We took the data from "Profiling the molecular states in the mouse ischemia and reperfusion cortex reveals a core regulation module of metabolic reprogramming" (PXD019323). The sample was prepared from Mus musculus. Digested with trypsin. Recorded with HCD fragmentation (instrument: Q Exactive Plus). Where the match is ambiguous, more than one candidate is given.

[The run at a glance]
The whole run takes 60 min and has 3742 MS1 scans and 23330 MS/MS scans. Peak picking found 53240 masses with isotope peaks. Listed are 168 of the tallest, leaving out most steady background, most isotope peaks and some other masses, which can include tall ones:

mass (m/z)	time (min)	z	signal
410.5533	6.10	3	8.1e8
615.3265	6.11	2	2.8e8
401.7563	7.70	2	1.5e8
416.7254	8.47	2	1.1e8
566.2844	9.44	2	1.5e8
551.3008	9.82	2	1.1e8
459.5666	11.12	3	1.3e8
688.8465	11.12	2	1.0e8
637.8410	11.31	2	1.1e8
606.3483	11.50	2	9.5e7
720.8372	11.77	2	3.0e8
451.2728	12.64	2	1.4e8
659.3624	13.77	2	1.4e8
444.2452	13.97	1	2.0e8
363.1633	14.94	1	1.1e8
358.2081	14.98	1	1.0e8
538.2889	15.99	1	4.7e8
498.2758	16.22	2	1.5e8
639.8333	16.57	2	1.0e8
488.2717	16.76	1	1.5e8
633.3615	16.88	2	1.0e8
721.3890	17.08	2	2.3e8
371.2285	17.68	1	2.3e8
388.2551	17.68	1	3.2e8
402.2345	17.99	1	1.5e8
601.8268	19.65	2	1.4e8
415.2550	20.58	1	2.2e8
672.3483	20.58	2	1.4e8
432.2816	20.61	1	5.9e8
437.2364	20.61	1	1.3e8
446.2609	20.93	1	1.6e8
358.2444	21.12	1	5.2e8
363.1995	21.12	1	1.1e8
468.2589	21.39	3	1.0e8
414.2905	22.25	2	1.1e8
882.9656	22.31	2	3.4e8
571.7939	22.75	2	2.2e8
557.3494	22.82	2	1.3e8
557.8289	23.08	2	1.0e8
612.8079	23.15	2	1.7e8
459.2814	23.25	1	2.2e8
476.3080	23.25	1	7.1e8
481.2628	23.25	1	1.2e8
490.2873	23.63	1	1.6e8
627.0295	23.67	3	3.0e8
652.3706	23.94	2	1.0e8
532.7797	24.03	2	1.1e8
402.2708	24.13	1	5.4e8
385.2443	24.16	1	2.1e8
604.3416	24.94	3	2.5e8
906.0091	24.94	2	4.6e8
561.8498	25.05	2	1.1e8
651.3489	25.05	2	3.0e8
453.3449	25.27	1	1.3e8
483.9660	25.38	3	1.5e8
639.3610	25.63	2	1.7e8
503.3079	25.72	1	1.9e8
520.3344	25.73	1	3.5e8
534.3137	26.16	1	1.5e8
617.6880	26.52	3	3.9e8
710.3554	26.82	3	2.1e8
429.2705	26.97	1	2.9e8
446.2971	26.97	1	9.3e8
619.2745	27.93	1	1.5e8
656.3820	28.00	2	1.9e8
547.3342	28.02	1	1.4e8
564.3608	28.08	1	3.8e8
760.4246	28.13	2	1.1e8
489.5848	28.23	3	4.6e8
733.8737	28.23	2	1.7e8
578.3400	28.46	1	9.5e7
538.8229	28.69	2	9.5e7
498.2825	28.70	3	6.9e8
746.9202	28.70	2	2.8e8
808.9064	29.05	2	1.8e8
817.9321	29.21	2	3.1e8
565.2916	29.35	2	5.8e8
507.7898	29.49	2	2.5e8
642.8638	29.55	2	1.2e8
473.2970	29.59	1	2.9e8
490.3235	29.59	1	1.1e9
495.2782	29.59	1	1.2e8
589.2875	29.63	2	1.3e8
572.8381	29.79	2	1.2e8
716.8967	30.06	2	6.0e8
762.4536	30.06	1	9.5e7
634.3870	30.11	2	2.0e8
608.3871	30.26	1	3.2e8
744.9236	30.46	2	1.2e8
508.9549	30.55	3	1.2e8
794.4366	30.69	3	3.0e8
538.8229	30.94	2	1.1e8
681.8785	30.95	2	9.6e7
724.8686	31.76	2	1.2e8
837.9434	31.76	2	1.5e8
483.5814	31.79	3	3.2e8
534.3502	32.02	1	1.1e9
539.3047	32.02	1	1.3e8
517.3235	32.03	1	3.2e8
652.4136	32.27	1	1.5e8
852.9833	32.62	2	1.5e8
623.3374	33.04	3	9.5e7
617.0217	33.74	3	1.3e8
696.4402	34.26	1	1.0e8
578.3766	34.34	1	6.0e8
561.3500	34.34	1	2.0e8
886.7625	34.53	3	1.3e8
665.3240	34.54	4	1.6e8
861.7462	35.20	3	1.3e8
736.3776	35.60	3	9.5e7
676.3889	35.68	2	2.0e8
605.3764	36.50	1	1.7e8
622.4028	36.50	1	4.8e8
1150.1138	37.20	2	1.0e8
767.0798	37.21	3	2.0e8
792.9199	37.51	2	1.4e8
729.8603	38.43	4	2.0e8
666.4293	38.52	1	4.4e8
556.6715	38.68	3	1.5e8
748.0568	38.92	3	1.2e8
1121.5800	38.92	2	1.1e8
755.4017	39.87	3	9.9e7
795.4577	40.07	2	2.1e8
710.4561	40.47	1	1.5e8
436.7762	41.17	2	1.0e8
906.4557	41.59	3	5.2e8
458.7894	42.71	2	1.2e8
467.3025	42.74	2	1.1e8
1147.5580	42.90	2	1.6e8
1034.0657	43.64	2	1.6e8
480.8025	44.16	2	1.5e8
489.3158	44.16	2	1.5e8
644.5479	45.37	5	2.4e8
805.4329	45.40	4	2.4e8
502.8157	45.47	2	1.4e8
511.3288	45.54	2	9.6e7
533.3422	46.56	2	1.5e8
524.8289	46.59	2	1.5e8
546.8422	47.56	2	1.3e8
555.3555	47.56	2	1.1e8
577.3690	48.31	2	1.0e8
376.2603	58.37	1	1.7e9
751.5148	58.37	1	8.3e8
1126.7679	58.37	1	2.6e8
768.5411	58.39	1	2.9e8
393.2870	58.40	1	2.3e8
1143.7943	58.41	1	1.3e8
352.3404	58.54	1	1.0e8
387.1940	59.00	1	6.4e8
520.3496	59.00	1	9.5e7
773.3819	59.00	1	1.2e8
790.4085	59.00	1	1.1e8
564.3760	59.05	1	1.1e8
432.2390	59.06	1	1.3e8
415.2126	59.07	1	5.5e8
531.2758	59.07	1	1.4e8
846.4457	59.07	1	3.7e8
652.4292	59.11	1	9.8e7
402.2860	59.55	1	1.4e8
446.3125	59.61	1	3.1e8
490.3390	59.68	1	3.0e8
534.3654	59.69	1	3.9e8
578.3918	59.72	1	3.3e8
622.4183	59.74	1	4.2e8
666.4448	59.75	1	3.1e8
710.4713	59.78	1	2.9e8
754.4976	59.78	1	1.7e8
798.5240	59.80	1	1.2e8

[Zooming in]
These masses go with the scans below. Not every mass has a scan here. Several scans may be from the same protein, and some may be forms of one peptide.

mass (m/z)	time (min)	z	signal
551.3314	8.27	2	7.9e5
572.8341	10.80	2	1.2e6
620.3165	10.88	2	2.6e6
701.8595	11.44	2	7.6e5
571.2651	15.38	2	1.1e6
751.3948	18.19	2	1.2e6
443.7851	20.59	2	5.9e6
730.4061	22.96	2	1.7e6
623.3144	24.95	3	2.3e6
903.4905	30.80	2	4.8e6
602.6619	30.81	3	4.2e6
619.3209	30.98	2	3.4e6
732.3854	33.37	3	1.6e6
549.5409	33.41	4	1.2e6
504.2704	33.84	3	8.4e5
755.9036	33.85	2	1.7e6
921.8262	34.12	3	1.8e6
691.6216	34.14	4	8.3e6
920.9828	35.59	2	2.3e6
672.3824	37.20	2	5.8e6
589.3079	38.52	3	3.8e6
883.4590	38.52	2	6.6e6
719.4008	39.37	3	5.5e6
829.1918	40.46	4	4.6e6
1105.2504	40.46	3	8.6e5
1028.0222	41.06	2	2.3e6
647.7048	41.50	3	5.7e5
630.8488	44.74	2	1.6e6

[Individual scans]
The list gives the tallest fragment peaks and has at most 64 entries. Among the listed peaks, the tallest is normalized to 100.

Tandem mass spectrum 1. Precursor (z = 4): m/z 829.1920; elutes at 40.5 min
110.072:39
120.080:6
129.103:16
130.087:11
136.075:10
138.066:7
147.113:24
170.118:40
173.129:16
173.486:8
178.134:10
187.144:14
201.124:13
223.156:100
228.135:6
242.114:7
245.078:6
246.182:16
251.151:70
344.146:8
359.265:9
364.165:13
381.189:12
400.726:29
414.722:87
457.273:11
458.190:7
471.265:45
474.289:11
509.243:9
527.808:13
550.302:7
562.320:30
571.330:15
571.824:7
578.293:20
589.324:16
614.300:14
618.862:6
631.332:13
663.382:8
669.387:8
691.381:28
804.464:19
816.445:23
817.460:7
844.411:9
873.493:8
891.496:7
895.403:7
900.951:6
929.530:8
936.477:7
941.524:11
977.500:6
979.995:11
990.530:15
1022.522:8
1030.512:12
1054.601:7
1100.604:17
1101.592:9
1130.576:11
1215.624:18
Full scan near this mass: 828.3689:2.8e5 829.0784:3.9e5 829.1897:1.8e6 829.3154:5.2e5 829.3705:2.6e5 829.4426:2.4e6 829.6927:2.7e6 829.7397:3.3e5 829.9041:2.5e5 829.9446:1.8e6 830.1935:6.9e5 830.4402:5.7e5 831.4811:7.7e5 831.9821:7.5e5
Hits: {"HIPEHK(hib)LISLTSALDDNKDGNINIDDLVK": "90%"}
Assigned peaks: imm(H) = 110.072; y1-H2O = 129.103; y1-NH3 = 130.087; y1 = 147.113; internal IS-CO = 173.129; internal IS = 201.124; a2 = 223.156; internal NI = 228.135; y2 = 246.182; b2 = 251.151; internal LDD = 344.146; y3 = 359.265; internal PEH = 364.165; b6++ = 414.722; y4-NH3 = 457.273; internal LDDN = 458.190; b7++ = 471.265; y4 = 474.289; b8++ = 527.808; b9-H2O++ = 562.320; b9++ = 571.330; internal PEHK(hib) = 578.293; y5 = 589.324; b5 = 614.300; b10-H2O++ = 618.862; b11-H2O++ = 669.387; internal PEHK(hib)L = 691.381; internal PEHK(hib)LI = 804.464; y7 = 816.445; y15++ = 844.411; y16++ = 900.951; y8 = 929.530; y17++ = 936.477; b7 = 941.524; b17-NH3++ = 977.500; y18++ = 979.995; y19++ = 1030.512; b8 = 1054.601; y10 = 1100.604; y21++ = 1130.576; y11 = 1215.624

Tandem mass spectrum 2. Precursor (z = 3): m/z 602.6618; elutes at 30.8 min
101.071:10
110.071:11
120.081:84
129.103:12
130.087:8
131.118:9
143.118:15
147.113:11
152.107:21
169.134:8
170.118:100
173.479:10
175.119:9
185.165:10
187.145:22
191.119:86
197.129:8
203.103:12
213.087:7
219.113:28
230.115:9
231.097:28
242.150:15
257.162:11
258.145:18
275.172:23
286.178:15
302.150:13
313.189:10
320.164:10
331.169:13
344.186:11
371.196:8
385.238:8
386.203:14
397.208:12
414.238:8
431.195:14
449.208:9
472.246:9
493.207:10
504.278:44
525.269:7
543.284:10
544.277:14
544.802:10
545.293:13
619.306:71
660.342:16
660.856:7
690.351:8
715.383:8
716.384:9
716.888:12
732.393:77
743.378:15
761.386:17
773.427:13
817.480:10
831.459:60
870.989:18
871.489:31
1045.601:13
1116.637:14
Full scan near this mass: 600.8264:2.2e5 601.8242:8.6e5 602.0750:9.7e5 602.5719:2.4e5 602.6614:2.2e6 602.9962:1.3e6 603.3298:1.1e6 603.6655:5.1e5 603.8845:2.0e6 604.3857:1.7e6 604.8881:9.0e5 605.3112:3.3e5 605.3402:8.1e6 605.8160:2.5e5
Hits: {"AFTELQAK(hib)VIDTQQK": "90%"}
Assigned peaks: imm(Q) = 101.071; imm(F) = 120.081; y1-H2O = 129.103; y1-NH3 = 130.087; y1 = 147.113; a2 = 191.119; internal TE-CO = 203.103; internal TE-H2O = 213.087; b2 = 219.113; internal TQ = 230.115; internal TE = 231.097; internal LQ = 242.150; y2-H2O = 257.162; y2-NH3 = 258.145; y2 = 275.172; internal AK(hib) = 286.178; b3-H2O = 302.150; internal LQA = 313.189; b3 = 320.164; internal TEL = 344.186; internal ELQ = 371.196; y3-NH3 = 386.203; internal QAK(hib) = 414.238; b4-H2O = 431.195; b4 = 449.208; y4 = 504.278; b5-H2O = 544.277; y5 = 619.306; b6 = 690.351; y6 = 732.393; b7-H2O = 743.378; b7 = 761.386; y7 = 831.459; y8 = 1045.601; y9 = 1116.637

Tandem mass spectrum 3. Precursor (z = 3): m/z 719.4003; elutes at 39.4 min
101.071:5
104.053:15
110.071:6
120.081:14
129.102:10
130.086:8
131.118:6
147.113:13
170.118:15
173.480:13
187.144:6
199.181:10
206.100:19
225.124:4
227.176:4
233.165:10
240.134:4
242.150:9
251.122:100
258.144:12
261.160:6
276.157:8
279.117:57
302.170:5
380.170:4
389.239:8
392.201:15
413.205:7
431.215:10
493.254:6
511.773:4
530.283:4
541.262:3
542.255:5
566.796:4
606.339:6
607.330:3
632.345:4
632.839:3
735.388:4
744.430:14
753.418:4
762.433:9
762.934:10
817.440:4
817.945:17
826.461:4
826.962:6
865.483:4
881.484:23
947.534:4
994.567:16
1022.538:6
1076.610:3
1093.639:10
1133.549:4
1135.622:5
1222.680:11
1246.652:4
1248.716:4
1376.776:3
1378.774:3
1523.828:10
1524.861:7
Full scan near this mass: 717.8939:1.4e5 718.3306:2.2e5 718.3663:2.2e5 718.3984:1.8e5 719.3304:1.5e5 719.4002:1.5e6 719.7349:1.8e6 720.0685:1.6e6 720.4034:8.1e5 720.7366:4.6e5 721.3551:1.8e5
Hits: {"MFILQSK(hib)EVIHNQLLEK": "90%"}
Assigned peaks: imm(Q) = 101.071; imm(M) = 104.053; imm(H) = 110.071; imm(F) = 120.081; y1-H2O = 129.102; y1-NH3 = 130.086; y1 = 147.113; internal IL-CO = 199.181; internal IL = 227.176; internal FI-CO = 233.165; internal LQ = 242.150; a2 = 251.122; y2-H2O = 258.144; internal FI = 261.160; y2 = 276.157; b2 = 279.117; internal SK(hib) = 302.170; internal HNQ = 380.170; y3 = 389.239; b3 = 392.201; internal SK(hib)E-H2O = 413.205; internal SK(hib)E = 431.215; internal IHNQ = 493.254; internal SK(hib)EV = 530.283; y6 = 744.430; y12-H2O++ = 753.418; y12++ = 762.433; y12++ iso1 = 762.934; y13-H2O++ = 817.440; y13-NH3++ = 817.945; y13++ = 826.461; y13++ iso1 = 826.962; y7 = 881.484; y8 = 994.567; y9-NH3 = 1076.610; y9 = 1093.639; y10 = 1222.680; y12 = 1523.828

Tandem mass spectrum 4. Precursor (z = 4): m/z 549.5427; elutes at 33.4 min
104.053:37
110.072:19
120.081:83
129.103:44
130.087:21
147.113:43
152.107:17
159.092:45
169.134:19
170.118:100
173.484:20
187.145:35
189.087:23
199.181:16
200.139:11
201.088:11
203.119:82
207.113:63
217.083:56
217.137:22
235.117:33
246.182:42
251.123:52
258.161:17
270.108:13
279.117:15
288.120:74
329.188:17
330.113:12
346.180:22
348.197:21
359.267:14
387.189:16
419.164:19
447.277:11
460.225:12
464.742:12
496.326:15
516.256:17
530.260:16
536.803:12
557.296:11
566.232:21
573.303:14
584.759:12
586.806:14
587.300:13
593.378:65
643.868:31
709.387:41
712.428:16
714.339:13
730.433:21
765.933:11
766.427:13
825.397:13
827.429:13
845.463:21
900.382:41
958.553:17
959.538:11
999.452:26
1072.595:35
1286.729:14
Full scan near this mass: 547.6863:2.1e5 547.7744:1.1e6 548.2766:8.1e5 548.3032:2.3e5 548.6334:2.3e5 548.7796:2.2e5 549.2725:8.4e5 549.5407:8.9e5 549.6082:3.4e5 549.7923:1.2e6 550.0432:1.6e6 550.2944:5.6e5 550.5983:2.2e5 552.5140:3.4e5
Hits: {"FMSEAVIMK(hib)NLDHPHIVK": "90%"}
Assigned peaks: imm(M) = 104.053; imm(H) = 110.072; imm(F) = 120.081; y1-H2O = 129.103; y1-NH3 = 130.087; y1 = 147.113; y2 = 246.182; a2 = 251.123; internal SEA-H2O = 270.108; b2 = 279.117; internal SEA = 288.120; y3 = 359.267; internal SEAV = 387.189; internal MSEA = 419.164; internal PHIV = 447.277; internal MK(hib)N = 460.225; y4 = 496.326; y9++ = 536.803; internal K(hib)NLD = 557.296; b5 = 566.232; y5 = 593.378; y10++ = 643.868; y11++ = 709.387; y6 = 730.433; y12++ = 765.933; y7 = 845.463; y8 = 958.553; y9 = 1072.595; y10 = 1286.729

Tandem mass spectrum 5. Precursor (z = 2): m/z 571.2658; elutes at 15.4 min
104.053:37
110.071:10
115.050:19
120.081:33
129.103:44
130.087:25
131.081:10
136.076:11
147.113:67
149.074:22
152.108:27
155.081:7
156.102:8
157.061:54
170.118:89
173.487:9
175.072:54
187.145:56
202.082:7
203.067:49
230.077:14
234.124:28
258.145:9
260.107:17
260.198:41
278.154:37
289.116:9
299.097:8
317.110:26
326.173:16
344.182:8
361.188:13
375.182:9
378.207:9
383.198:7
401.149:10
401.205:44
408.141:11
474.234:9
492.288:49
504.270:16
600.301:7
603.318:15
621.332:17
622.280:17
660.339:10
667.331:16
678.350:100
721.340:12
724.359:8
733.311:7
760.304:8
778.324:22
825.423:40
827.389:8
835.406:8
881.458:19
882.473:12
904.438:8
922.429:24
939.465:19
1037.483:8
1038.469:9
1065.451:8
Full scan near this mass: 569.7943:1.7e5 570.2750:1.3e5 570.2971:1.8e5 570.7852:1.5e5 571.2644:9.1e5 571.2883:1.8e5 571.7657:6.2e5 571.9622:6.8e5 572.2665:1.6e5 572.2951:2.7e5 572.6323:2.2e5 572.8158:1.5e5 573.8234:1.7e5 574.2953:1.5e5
Hits: {"SDNFGEK(hib)MK": "90%"}
Assigned peaks: imm(M) = 104.053; imm(F) = 120.081; y1-H2O = 129.103; y1-NH3 = 130.087; y1 = 147.113; a2 = 175.072; internal DN-CO = 202.082; b2 = 203.067; internal DN = 230.077; y2 = 278.154; a3 = 289.116; b3-H2O = 299.097; b3 = 317.110; internal EK(hib)-H2O = 326.173; internal EK(hib) = 344.182; internal GEK(hib) = 401.205; y3 = 492.288; y4-H2O = 603.318; y4 = 621.332; y5-H2O = 660.339; y5 = 678.350; y6 = 825.423; y7-NH3 = 922.429; y7 = 939.465

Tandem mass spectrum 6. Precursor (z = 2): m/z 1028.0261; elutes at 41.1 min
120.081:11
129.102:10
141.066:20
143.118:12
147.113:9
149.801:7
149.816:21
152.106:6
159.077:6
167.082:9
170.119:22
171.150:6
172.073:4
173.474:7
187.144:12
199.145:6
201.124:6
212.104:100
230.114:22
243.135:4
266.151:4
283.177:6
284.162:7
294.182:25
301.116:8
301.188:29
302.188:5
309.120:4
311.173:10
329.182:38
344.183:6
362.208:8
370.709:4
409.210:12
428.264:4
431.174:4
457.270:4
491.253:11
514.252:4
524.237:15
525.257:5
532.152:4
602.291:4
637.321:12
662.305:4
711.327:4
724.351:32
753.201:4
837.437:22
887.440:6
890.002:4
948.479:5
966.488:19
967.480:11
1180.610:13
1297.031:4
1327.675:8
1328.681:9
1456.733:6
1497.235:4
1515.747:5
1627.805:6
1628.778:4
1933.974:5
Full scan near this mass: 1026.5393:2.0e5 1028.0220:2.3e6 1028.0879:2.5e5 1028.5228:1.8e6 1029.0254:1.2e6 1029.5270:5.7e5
Hits: {"GTAVVNGEFK(hib)ELSLDDFK": "90%"}
Assigned peaks: imm(F) = 120.081; y1-H2O = 129.102; b2-H2O = 141.066; y1 = 147.113; b2 = 159.077; internal VV-CO = 171.150; internal NG = 172.073; internal VV = 199.145; internal LS = 201.124; b3-H2O = 212.104; b3 = 230.114; internal EL = 243.135; y2 = 294.182; internal NGE = 301.116; a4 = 301.188; b4-H2O = 311.173; b4 = 329.182; internal K(hib)E = 344.183; internal FK(hib) = 362.208; y3 = 409.210; internal K(hib)EL = 457.270; internal EFK(hib) = 491.253; y4 = 524.237; y5 = 637.321; b8-NH3 = 711.327; y6 = 724.351; y7 = 837.437; y8-H2O = 948.479; y8 = 966.488; y9 = 1180.610; y10 = 1327.675; y10 iso1 = 1328.681; y11 = 1456.733; y13 = 1627.805

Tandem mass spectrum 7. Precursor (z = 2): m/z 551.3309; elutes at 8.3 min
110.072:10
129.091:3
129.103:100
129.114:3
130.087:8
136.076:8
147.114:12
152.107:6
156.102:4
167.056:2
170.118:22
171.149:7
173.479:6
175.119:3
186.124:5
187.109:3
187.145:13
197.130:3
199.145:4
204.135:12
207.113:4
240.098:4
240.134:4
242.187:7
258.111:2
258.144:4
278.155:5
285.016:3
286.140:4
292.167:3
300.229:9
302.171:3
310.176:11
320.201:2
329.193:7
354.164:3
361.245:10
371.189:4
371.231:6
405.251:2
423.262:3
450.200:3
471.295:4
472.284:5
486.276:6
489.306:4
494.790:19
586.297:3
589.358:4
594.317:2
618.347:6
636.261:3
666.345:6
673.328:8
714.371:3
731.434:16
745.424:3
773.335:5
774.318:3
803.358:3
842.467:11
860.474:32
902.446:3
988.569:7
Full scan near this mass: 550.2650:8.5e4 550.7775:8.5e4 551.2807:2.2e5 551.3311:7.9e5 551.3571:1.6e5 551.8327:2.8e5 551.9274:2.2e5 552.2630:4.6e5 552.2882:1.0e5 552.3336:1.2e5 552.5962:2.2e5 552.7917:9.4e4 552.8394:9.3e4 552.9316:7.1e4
Hits: {"IKELEQK(hib)K": "90%"}
Assigned peaks: y1-H2O = 129.103; y1-NH3 = 130.087; y1 = 147.114; b2 = 242.187; y2 = 361.245; b3 = 371.231; y3-H2O = 471.295; y3-NH3 = 472.284; y7-NH3++ = 486.276; y3 = 489.306; y7++ = 494.790; y4 = 618.347; y5 = 731.434; y6-H2O = 842.467; y6 = 860.474; y7 = 988.569

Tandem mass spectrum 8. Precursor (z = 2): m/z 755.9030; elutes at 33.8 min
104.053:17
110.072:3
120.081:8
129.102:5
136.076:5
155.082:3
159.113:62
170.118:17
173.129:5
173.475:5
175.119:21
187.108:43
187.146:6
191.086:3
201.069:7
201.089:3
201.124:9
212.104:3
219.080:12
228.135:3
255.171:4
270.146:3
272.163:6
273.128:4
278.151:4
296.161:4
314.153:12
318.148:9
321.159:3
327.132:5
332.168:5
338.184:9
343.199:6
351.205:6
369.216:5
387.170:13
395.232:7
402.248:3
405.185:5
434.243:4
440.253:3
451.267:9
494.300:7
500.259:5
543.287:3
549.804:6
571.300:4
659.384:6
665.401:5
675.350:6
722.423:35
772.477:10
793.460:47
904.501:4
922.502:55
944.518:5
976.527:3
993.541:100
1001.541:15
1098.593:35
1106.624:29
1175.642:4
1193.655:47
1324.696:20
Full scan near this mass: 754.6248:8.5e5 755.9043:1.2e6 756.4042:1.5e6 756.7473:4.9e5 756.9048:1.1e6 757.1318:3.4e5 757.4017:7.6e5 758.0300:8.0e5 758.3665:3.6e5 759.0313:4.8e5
Hits: {"SVMSLAEAGK(hib)LYR": "90%"}
Assigned peaks: imm(M) = 104.053; imm(Y) = 136.076; a2 = 159.113; internal SL-CO = 173.129; y1 = 175.119; b2 = 187.108; internal MS-CO = 191.086; internal MS-H2O = 201.069; internal AE = 201.089; internal SL = 201.124; internal MS = 219.080; internal GK(hib) = 272.163; internal MSL-H2O = 314.153; b3 = 318.148; y2-NH3 = 321.159; internal MSL = 332.168; y2 = 338.184; internal AGK(hib) = 343.199; b4-H2O = 387.170; b4 = 405.185; y3-NH3 = 434.243; y3 = 451.267; b5-H2O = 500.259; y4 = 665.401; y5 = 722.423; y6 = 793.460; y7 = 922.502; y8 = 993.541; y9 = 1106.624; y10-H2O = 1175.642; y10 = 1193.655; y11 = 1324.696

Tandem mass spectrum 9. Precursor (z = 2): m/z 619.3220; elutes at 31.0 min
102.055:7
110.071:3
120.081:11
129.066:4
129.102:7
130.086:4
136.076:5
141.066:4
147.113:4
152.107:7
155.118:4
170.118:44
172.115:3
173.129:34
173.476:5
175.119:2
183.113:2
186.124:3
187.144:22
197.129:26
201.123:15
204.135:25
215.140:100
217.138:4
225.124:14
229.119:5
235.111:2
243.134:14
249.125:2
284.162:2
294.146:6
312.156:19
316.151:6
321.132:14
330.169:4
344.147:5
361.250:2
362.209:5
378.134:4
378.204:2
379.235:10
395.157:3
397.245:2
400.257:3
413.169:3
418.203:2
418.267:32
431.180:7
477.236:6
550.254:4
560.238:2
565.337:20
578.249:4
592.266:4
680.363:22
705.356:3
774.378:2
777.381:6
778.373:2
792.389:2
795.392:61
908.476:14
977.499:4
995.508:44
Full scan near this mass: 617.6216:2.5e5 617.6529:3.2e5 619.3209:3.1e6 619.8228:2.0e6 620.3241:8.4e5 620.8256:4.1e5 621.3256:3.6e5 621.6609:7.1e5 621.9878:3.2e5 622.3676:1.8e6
Hits: {"ELSLDDFK(hib)GK": "90%"}
Assigned peaks: a1 = 102.055; imm(F) = 120.081; y1-H2O = 129.102; y1-NH3 = 130.086; y1 = 147.113; internal LS-CO = 173.129; internal LS-H2O = 183.113; y2-H2O = 186.124; internal LS = 201.123; y2 = 204.135; a2 = 215.140; b2-H2O = 225.124; internal LD = 229.119; b2 = 243.134; b3-H2O = 312.156; internal SLD = 316.151; b3 = 330.169; internal LDD = 344.147; internal FK(hib) = 362.209; internal DDF = 378.134; y3-H2O = 400.257; y3 = 418.267; internal SLDD = 431.180; internal DFK(hib) = 477.236; y4 = 565.337; internal DDFK(hib) = 592.266; y5 = 680.363; y6-H2O = 777.381; y6 = 795.392; y7 = 908.476; y8-H2O = 977.499; y8 = 995.508

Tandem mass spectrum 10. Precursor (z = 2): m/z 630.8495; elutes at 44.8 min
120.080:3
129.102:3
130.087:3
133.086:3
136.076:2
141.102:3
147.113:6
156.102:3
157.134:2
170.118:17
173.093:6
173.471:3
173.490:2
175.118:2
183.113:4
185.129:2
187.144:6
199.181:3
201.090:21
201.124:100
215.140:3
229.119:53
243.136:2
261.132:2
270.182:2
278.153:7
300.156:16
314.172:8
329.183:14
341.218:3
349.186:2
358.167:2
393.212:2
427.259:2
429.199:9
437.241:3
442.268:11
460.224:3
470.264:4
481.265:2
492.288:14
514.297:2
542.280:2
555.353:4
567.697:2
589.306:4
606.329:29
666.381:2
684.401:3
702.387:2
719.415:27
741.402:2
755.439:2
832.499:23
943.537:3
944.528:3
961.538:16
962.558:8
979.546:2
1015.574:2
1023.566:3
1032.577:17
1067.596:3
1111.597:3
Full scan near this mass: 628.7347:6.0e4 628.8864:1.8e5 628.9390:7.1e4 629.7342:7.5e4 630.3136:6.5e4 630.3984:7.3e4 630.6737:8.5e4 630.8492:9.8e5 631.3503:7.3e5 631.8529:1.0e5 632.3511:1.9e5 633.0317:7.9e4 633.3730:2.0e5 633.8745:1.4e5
Hits: {"DLAELINK(hib)MK": "90%"}
Assigned peaks: y1-H2O = 129.102; y1-NH3 = 130.087; y1 = 147.113; internal LA-CO = 157.134; internal LA = 185.129; a2 = 201.124; internal EL-CO = 215.140; b2 = 229.119; internal EL = 243.136; y2-NH3 = 261.132; y2 = 278.153; b3 = 300.156; internal LAE = 314.172; internal NK(hib) = 329.183; internal LIN = 341.218; internal LAEL = 427.259; b4 = 429.199; internal INK(hib) = 442.268; internal NK(hib)M = 460.224; internal ELIN = 470.264; y3 = 492.288; b5 = 542.280; internal LINK(hib) = 555.353; y4-NH3 = 589.306; y4 = 606.329; y5-NH3 = 702.387; y5 = 719.415; y6 = 832.499; y7-H2O = 943.537; y7 = 961.538; y8 = 1032.577

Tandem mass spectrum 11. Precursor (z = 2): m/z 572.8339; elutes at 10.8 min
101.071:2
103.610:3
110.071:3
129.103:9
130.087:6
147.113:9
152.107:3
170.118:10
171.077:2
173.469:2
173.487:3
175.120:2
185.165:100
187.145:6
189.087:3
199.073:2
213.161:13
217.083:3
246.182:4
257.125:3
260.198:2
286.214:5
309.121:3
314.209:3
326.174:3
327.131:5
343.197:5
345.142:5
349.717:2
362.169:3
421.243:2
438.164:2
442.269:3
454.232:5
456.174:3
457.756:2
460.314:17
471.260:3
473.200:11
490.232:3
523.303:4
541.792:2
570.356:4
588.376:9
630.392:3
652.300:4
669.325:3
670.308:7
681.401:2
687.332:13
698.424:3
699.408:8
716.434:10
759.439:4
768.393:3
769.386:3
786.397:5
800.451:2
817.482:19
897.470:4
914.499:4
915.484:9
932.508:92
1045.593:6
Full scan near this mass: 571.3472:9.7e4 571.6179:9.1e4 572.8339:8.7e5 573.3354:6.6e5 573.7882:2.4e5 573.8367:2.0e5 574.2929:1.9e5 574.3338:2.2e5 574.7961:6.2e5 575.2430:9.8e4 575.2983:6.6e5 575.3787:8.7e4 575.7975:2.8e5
Hits: {"VIDTQQK(hib)VK": "90%"}
Assigned peaks: imm(Q) = 101.071; y1-H2O = 129.103; y1-NH3 = 130.087; y1 = 147.113; a2 = 185.165; internal DT-CO = 189.087; internal DT-H2O = 199.073; b2 = 213.161; internal DT = 217.083; y2 = 246.182; internal QQ = 257.125; internal K(hib)V-CO = 286.214; internal K(hib)V = 314.209; internal DTQ-H2O = 327.131; internal QK(hib) = 343.197; internal DTQ = 345.142; internal QK(hib)V = 442.269; y7-H2O++ = 457.756; y3 = 460.314; internal QQK(hib) = 471.260; internal DTQQ = 473.200; y8++ = 523.303; y4 = 588.376; y5-NH3 = 699.408; y5 = 716.434; y6-NH3 = 800.451; y6 = 817.482; y7-H2O = 914.499; y7-NH3 = 915.484; y7 = 932.508; y8 = 1045.593

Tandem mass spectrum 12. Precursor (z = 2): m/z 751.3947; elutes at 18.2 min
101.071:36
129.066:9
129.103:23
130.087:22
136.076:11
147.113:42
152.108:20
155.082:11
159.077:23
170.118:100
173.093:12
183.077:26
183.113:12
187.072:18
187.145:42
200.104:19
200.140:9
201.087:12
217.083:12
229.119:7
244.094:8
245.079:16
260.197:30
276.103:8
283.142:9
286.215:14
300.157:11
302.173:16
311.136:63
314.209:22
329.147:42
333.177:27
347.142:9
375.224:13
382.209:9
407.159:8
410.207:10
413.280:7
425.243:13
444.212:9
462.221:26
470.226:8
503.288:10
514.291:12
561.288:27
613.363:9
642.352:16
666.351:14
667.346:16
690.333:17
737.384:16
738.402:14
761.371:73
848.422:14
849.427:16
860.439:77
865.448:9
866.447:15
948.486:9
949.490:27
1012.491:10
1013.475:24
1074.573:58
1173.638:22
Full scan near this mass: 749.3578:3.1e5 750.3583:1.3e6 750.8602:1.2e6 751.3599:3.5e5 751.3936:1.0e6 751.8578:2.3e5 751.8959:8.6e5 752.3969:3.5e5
Hits: {"EAQVK(hib)VAEVEGEK": "90%"}
Assigned peaks: imm(Q) = 101.071; y1-H2O = 129.103; y1-NH3 = 130.087; y1 = 147.113; internal EG-CO = 159.077; a2 = 173.093; b2-H2O = 183.077; internal EG = 187.072; internal AQ = 200.104; b2 = 201.087; internal EV = 229.119; internal VK(hib)-CO = 286.215; internal VAE = 300.157; b3-H2O = 311.136; internal VK(hib) = 314.209; b3 = 329.147; y3 = 333.177; b4-H2O = 410.207; internal VK(hib)V = 413.280; y4-H2O = 444.212; y4 = 462.221; internal K(hib)VAE = 514.291; y5 = 561.288; b5 = 642.352; y6 = 690.333; y7 = 761.371; y8 = 860.439; y9 = 1074.573; y10 = 1173.638

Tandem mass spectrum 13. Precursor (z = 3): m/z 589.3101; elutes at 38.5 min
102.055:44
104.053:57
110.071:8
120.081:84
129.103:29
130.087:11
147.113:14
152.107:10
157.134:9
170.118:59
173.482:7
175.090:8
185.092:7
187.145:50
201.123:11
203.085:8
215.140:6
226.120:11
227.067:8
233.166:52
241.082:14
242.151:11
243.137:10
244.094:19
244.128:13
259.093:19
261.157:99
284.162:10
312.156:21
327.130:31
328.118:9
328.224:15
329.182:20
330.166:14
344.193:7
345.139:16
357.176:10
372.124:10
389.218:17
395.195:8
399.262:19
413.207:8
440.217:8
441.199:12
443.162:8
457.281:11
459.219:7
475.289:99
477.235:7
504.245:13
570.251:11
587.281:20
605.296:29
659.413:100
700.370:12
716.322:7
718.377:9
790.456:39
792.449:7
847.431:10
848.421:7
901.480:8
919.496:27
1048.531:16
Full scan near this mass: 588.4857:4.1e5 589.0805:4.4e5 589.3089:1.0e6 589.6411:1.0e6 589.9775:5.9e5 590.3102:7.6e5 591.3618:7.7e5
Hits: {"FLQDTIEEMALK(hib)NK": "90%"}
Assigned peaks: imm(E) = 102.055; imm(M) = 104.053; imm(F) = 120.081; y1-H2O = 129.103; y1-NH3 = 130.087; y1 = 147.113; internal MA-CO = 175.090; internal TI-CO = 187.145; internal MA = 203.085; internal TI = 215.140; a2 = 233.166; internal EE-H2O = 241.082; internal LQ = 242.151; internal IE = 243.137; internal QD = 244.094; y2-NH3 = 244.128; internal EE = 259.093; b2 = 261.157; internal DTI-H2O = 312.156; internal QDT-H2O = 327.130; internal LK(hib) = 328.224; internal K(hib)N = 329.182; internal DTI = 330.166; internal QDT = 345.139; internal LQD = 357.176; b3 = 389.218; internal ALK(hib) = 399.262; y3-H2O = 457.281; y3 = 475.289; b4 = 504.245; b5-H2O = 587.281; b5 = 605.296; y5 = 659.413; b6-H2O = 700.370; b6 = 718.377; y6 = 790.456; b7 = 847.431; y7-H2O = 901.480; y7 = 919.496; y8 = 1048.531

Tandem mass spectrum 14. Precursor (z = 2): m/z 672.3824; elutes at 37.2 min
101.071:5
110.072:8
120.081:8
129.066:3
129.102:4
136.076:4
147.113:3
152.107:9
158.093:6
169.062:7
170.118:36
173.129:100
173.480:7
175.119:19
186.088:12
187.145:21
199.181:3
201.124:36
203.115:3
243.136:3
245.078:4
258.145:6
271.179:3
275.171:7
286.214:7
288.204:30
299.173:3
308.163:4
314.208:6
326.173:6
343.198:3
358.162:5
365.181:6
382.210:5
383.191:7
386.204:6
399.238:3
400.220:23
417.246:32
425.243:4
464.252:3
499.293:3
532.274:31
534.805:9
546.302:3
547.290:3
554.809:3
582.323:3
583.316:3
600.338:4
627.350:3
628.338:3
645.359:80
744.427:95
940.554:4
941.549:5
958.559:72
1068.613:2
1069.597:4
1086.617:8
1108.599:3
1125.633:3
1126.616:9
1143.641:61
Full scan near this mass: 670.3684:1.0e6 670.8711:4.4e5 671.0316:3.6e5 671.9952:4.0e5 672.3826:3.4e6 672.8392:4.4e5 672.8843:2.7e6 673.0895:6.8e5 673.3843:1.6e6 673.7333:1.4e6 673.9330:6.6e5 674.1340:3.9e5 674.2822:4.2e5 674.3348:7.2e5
Hits: {"SLGQK(hib)VLDELR": "90%"}
Assigned peaks: imm(Q) = 101.071; y1-NH3 = 158.093; a2 = 173.129; y1 = 175.119; internal GQ = 186.088; b2 = 201.124; internal EL = 243.136; internal DE = 245.078; b3 = 258.145; y2-NH3 = 271.179; internal K(hib)V-CO = 286.214; y2 = 288.204; internal LGQ = 299.173; internal K(hib)V = 314.208; internal QK(hib) = 343.198; internal LDE = 358.162; b4 = 386.204; y3-H2O = 399.238; y3-NH3 = 400.220; y3 = 417.246; y4 = 532.274; y8-H2O++ = 534.805; b5-H2O = 582.323; b5 = 600.338; y5-H2O = 627.350; y5-NH3 = 628.338; y5 = 645.359; y6 = 744.427; y7-H2O = 940.554; y7 = 958.559; y8-H2O = 1068.613; y8-NH3 = 1069.597; y8 = 1086.617; y9-H2O = 1125.633; y9-NH3 = 1126.616; y9 = 1143.641

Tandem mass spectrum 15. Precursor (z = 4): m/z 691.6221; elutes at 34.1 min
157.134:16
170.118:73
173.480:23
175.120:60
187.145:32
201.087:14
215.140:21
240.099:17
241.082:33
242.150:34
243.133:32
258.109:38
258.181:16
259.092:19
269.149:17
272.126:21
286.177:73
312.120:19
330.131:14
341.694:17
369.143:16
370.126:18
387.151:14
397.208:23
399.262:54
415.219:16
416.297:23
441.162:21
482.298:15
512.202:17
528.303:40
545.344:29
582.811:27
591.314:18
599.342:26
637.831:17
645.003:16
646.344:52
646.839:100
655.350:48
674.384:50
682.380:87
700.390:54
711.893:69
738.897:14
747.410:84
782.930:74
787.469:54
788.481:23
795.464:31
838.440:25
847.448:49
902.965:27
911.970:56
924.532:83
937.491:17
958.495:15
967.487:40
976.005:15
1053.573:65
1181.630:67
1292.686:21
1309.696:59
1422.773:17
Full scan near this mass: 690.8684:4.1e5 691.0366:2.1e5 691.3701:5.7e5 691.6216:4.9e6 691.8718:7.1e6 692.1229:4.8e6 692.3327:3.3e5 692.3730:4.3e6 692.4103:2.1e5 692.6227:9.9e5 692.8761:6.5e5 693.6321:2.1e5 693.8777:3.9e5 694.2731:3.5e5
Hits: {"AK(hib)LEATLQEEAAIQQEHLEELKR": "85%", "anything else": "15%"}
Assigned peaks: y1 = 175.120; internal TL-CO = 187.145; internal EA = 201.087; internal TL = 215.140; internal QE-H2O = 240.099; internal EE-H2O = 241.082; internal LQ = 242.150; internal LE = 243.133; internal QE = 258.109; a2 = 258.181; internal EE = 259.092; b2-NH3 = 269.149; internal EAA = 272.126; b2 = 286.177; internal EEA-H2O = 312.120; internal EEA = 330.131; b6-H2O++ = 341.694; internal QEE-H2O = 369.143; internal QEE = 387.151; b3 = 399.262; internal LEAT = 415.219; y3 = 416.297; b4 = 528.303; y4 = 545.344; y9-NH3++ = 582.811; y9++ = 591.314; b5 = 599.342; y10-H2O++ = 646.344; y10-NH3++ = 646.839; y10++ = 655.350; y5 = 674.384; b6-H2O = 682.380; b6 = 700.390; y11++ = 711.893; y12-NH3++ = 738.897; y12++ = 747.410; y13++ = 782.930; y6 = 787.469; b7-H2O = 795.464; y14-H2O++ = 838.440; y14++ = 847.448; y15-H2O++ = 902.965; y15++ = 911.970; y7 = 924.532; y16-NH3++ = 967.487; y16++ = 976.005; y8 = 1053.573; y9 = 1181.630; y10 = 1309.696; y11 = 1422.773

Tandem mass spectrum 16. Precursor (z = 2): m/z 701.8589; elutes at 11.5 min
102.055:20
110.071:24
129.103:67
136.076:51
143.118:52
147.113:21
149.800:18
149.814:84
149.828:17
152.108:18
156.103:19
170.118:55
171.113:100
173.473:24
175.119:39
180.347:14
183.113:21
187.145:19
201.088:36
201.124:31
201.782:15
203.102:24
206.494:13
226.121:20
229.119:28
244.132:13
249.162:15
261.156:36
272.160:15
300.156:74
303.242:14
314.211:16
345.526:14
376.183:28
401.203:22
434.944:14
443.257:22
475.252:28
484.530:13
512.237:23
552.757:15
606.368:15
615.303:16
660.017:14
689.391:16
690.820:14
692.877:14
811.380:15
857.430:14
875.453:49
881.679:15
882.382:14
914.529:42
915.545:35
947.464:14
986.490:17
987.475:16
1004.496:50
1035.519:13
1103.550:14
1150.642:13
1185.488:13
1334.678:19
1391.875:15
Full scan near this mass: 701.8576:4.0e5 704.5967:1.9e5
Hits: {"VAEVEGEK(hib)VDNK": "90%"}
Assigned peaks: imm(E) = 102.055; y1-H2O = 129.103; a2 = 143.118; y1 = 147.113; b2 = 171.113; y2-NH3 = 244.132; y2 = 261.156; a3 = 272.160; b3 = 300.156; y3 = 376.183; y6-NH3++ = 401.203; y4 = 475.252; y5 = 689.391; y7-H2O = 857.430; y7 = 875.453; y8-H2O = 986.490; y8-NH3 = 987.475; y8 = 1004.496; y9 = 1103.550

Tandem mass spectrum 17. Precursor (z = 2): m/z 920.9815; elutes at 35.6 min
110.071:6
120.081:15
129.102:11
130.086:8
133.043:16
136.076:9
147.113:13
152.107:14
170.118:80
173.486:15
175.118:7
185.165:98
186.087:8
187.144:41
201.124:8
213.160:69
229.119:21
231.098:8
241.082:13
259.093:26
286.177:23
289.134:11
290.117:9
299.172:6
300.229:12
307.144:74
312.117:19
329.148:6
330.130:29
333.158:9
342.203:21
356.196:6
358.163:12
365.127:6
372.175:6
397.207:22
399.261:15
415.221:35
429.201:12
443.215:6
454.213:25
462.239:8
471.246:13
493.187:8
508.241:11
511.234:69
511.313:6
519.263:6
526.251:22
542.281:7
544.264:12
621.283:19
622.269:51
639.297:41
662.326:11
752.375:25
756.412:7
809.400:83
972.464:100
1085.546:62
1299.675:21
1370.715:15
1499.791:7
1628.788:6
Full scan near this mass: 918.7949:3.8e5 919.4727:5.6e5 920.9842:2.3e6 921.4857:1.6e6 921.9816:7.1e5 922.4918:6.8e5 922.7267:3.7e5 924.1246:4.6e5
Hits: {"LVEEAK(hib)LYGIQGFC(cam)K": "90%"}
Assigned peaks: imm(F) = 120.081; y1-H2O = 129.102; y1-NH3 = 130.086; imm(C(cam)) = 133.043; imm(Y) = 136.076; y1 = 147.113; a2 = 185.165; internal QG = 186.087; internal VE-CO = 201.124; b2 = 213.160; internal VE = 229.119; internal EE-CO = 231.098; internal EE-H2O = 241.082; internal EE = 259.093; internal AK(hib) = 286.177; y2-H2O = 289.134; y2-NH3 = 290.117; internal GIQ = 299.172; y2 = 307.144; internal EEA = 330.130; internal QGF = 333.158; b3 = 342.203; internal GIQG = 356.196; internal VEE = 358.163; internal GFC(cam) = 365.127; internal EAK(hib)-H2O = 397.207; internal AK(hib)L = 399.261; internal EAK(hib) = 415.221; internal VEEA = 429.201; y3 = 454.213; internal YGIQ = 462.239; b4 = 471.246; internal QGFC(cam) = 493.187; y4 = 511.234; b5 = 542.281; internal EEAK(hib) = 544.264; y5-NH3 = 622.269; y5 = 639.297; y6 = 752.375; b6 = 756.412; y7 = 809.400; y8 = 972.464; y9 = 1085.546; y10 = 1299.675; y11 = 1370.715; y13 = 1628.788

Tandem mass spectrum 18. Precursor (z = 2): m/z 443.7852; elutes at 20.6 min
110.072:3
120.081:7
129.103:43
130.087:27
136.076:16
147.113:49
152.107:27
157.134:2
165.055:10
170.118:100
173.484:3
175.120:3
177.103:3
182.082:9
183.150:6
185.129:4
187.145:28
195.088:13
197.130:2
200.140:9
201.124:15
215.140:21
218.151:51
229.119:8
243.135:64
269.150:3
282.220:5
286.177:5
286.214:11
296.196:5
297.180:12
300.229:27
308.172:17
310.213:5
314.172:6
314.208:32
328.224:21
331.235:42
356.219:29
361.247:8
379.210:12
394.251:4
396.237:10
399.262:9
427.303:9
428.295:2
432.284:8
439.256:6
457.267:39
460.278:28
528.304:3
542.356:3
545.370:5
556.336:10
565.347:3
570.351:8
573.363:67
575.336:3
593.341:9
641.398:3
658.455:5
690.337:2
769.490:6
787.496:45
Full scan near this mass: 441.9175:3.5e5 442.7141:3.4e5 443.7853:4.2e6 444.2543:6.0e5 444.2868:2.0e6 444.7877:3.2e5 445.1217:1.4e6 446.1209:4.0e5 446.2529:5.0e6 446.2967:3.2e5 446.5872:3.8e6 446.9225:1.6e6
Hits: {"VK(hib)LELAK": "90%"}
Assigned peaks: y1-H2O = 129.103; y1-NH3 = 130.087; y1 = 147.113; y2-H2O = 200.140; y2-NH3 = 201.124; y2 = 218.151; a2 = 286.214; b2-H2O = 296.196; b2-NH3 = 297.180; internal ELA = 314.172; b2 = 314.208; y3 = 331.235; internal LEL = 356.219; y6++ = 394.251; internal K(hib)LE-H2O = 439.256; internal K(hib)LE = 457.267; y4 = 460.278; b4 = 556.336; internal K(hib)LEL = 570.351; y5 = 573.363; y6-H2O = 769.490; y6 = 787.496

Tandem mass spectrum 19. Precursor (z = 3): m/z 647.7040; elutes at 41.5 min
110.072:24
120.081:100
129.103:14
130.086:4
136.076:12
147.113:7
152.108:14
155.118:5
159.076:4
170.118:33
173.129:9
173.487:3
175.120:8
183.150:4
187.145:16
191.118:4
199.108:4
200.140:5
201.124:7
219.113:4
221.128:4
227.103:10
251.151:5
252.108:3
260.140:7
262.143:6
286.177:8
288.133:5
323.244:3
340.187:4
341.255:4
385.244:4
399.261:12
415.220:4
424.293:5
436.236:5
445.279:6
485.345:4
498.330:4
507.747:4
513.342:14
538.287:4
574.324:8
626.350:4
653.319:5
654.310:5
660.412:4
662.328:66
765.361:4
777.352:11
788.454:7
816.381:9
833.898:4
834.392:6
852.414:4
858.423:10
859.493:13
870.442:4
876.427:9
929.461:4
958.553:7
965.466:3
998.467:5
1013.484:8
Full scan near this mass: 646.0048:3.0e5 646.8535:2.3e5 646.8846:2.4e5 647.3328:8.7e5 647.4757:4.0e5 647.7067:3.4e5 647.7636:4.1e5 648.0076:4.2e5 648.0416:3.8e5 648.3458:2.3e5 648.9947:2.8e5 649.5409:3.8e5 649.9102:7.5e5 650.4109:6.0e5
Hits: {"STLQTLPEIVAK(hib)EAQVK": "40%", "anything else": "60%"}
Assigned peaks: y1-H2O = 129.103; y1-NH3 = 130.086; y1 = 147.113; y4 = 445.279; y5 = 574.324; b6-H2O = 626.350; y6 = 788.454; y7 = 859.493; y8 = 958.553

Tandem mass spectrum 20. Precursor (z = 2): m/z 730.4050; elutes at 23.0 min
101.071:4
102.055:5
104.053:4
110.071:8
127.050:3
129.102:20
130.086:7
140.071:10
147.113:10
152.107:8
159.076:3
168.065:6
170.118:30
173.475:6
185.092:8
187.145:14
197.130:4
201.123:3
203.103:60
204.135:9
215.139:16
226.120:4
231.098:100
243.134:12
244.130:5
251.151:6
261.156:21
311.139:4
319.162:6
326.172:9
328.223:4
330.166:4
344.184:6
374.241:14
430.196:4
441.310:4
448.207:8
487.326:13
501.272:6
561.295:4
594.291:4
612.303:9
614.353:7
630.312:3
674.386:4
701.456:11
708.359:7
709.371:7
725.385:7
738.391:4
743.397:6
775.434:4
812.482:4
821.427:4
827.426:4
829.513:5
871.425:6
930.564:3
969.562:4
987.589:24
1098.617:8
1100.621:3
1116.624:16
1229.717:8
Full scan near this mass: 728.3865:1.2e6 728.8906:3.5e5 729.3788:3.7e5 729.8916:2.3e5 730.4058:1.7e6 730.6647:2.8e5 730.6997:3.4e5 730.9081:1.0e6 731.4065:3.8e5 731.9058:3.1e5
Hits: {"TEIEGTQK(hib)LLNK": "90%"}
Assigned peaks: imm(Q) = 101.071; imm(E) = 102.055; y1-H2O = 129.102; y1-NH3 = 130.086; y1 = 147.113; internal GT = 159.076; a2 = 203.103; internal EI-CO = 215.139; b2 = 231.098; internal EI = 243.134; y2-NH3 = 244.130; y2 = 261.156; b3-H2O = 326.172; internal K(hib)L = 328.223; b3 = 344.184; y3 = 374.241; internal K(hib)LL = 441.310; y4 = 487.326; y5 = 701.456; y6-NH3 = 812.482; y6 = 829.513; y7 = 930.564; y8-H2O = 969.562; y8 = 987.589; y9-H2O = 1098.617; y9 = 1116.624; y10 = 1229.717

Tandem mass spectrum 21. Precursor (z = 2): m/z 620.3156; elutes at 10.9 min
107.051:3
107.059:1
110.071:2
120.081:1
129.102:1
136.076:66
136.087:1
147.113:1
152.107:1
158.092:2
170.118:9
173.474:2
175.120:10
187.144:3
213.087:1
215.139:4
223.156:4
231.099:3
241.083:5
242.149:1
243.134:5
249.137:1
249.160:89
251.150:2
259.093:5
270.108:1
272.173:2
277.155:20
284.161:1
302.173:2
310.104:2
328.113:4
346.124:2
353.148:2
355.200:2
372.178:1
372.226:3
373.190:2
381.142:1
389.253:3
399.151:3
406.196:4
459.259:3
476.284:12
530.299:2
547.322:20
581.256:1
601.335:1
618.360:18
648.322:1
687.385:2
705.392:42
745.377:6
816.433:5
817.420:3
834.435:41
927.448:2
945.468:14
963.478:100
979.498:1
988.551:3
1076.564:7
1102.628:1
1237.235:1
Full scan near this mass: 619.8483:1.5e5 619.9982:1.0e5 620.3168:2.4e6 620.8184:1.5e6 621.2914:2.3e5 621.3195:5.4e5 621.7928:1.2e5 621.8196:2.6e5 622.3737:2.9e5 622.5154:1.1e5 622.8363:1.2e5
Hits: {"YIEESAASK(hib)R": "90%"}
Assigned peaks: imm(Y) = 136.076; y1-NH3 = 158.092; y1 = 175.120; internal IE-CO = 215.139; internal EE-CO = 231.099; internal EE-H2O = 241.083; internal IE = 243.134; a2 = 249.160; internal EE = 259.093; b2 = 277.155; internal SK(hib)-H2O = 284.161; internal SK(hib) = 302.173; internal EES-H2O = 328.113; internal EES = 346.124; internal IEE = 372.178; y2-NH3 = 372.226; y2 = 389.253; b3 = 406.196; y3-NH3 = 459.259; y3 = 476.284; y4-NH3 = 530.299; y4 = 547.322; y5-NH3 = 601.335; y5 = 618.360; y6-H2O = 687.385; y6 = 705.392; y7 = 834.435; y8-H2O = 945.468; y8 = 963.478; y9 = 1076.564

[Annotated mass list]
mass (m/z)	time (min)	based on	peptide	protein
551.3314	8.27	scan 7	IKELEQK(hib)K	Pfdn1
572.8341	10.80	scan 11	VIDTQQK(hib)VK	Pfdn1
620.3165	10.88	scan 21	YIEESAASK(hib)R	Letm1
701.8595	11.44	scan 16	VAEVEGEK(hib)VDNK	Letm1
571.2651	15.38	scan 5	SDNFGEK(hib)MK	Calb2
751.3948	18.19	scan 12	EAQVK(hib)VAEVEGEK	Letm1
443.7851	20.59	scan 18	VK(hib)LELAK	Letm1
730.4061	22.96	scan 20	TEIEGTQK(hib)LLNK	Ptk2b
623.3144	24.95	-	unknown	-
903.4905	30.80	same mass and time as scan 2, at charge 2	AFTELQAK(hib)VIDTQQK	Pfdn1
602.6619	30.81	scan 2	AFTELQAK(hib)VIDTQQK	Pfdn1
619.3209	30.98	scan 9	ELSLDDFK(hib)GK	Prdx3
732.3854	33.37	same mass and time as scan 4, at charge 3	FMSEAVIMK(hib)NLDHPHIVK	Ptk2b
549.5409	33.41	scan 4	FMSEAVIMK(hib)NLDHPHIVK	Ptk2b
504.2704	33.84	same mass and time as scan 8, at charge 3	SVMSLAEAGK(hib)LYR	Calb2
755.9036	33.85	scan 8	SVMSLAEAGK(hib)LYR	Calb2
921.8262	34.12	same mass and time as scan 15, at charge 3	AK(hib)LEATLQEEAAIQQEHLEELKR	Letm1
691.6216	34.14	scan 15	AK(hib)LEATLQEEAAIQQEHLEELKR	Letm1
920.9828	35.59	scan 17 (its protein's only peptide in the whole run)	LVEEAK(hib)LYGIQGFC(cam)K	Grpel1 (rests on one peptide)
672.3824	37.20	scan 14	SLGQK(hib)VLDELR	Letm1
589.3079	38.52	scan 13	FLQDTIEEMALK(hib)NK	Letm1
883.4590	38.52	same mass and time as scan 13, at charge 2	FLQDTIEEMALK(hib)NK	Letm1
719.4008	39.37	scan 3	MFILQSK(hib)EVIHNQLLEK	Pfdn1
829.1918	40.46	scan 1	HIPEHK(hib)LISLTSALDDNKDGNINIDDLVK	Letm1
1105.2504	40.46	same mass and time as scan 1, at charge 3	HIPEHK(hib)LISLTSALDDNKDGNINIDDLVK	Letm1
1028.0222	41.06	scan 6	GTAVVNGEFK(hib)ELSLDDFK	Prdx3
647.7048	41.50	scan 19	STLQTLPEIVAK(hib)EAQVK (only a guess)	Letm1, if the peptide is right
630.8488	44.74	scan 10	DLAELINK(hib)MK	Ptk2b

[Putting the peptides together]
- Scans 1, 12, 13, 14, 15, 16, 18 and 21: 8 peptides of Mitochondrial proton/calcium exchanger protein (Letm1, Q9Z2I0). These scans cover residues 151-161, 255-275, 446-485, 597-606 and 661-689 of its 738 residues. Scan 19 may belong here too.
- Scans 2, 3, 7 and 11: 4 peptides of Prefoldin subunit 1 (Pfdn1, Q9CWM4). These scans cover residues 12-28, 67-83 and 91-98 of its 122 residues.
- Scans 4, 10 and 20: 3 peptides of Protein-tyrosine kinase 2-beta (Ptk2b, Q9QVP9). These scans cover residues 471-488 and 937-958 of its 1009 residues.
- Scans 5 and 8: 2 peptides of Calretinin (Calb2, Q08331). These scans cover residues 61-69 and 246-258 of its 271 residues.
- Scans 6 and 9: 2 peptides of Thioredoxin-dependent peroxide reductase, mitochondrial (Prdx3, P20108). These scans cover residues 75-94 of its 257 residues.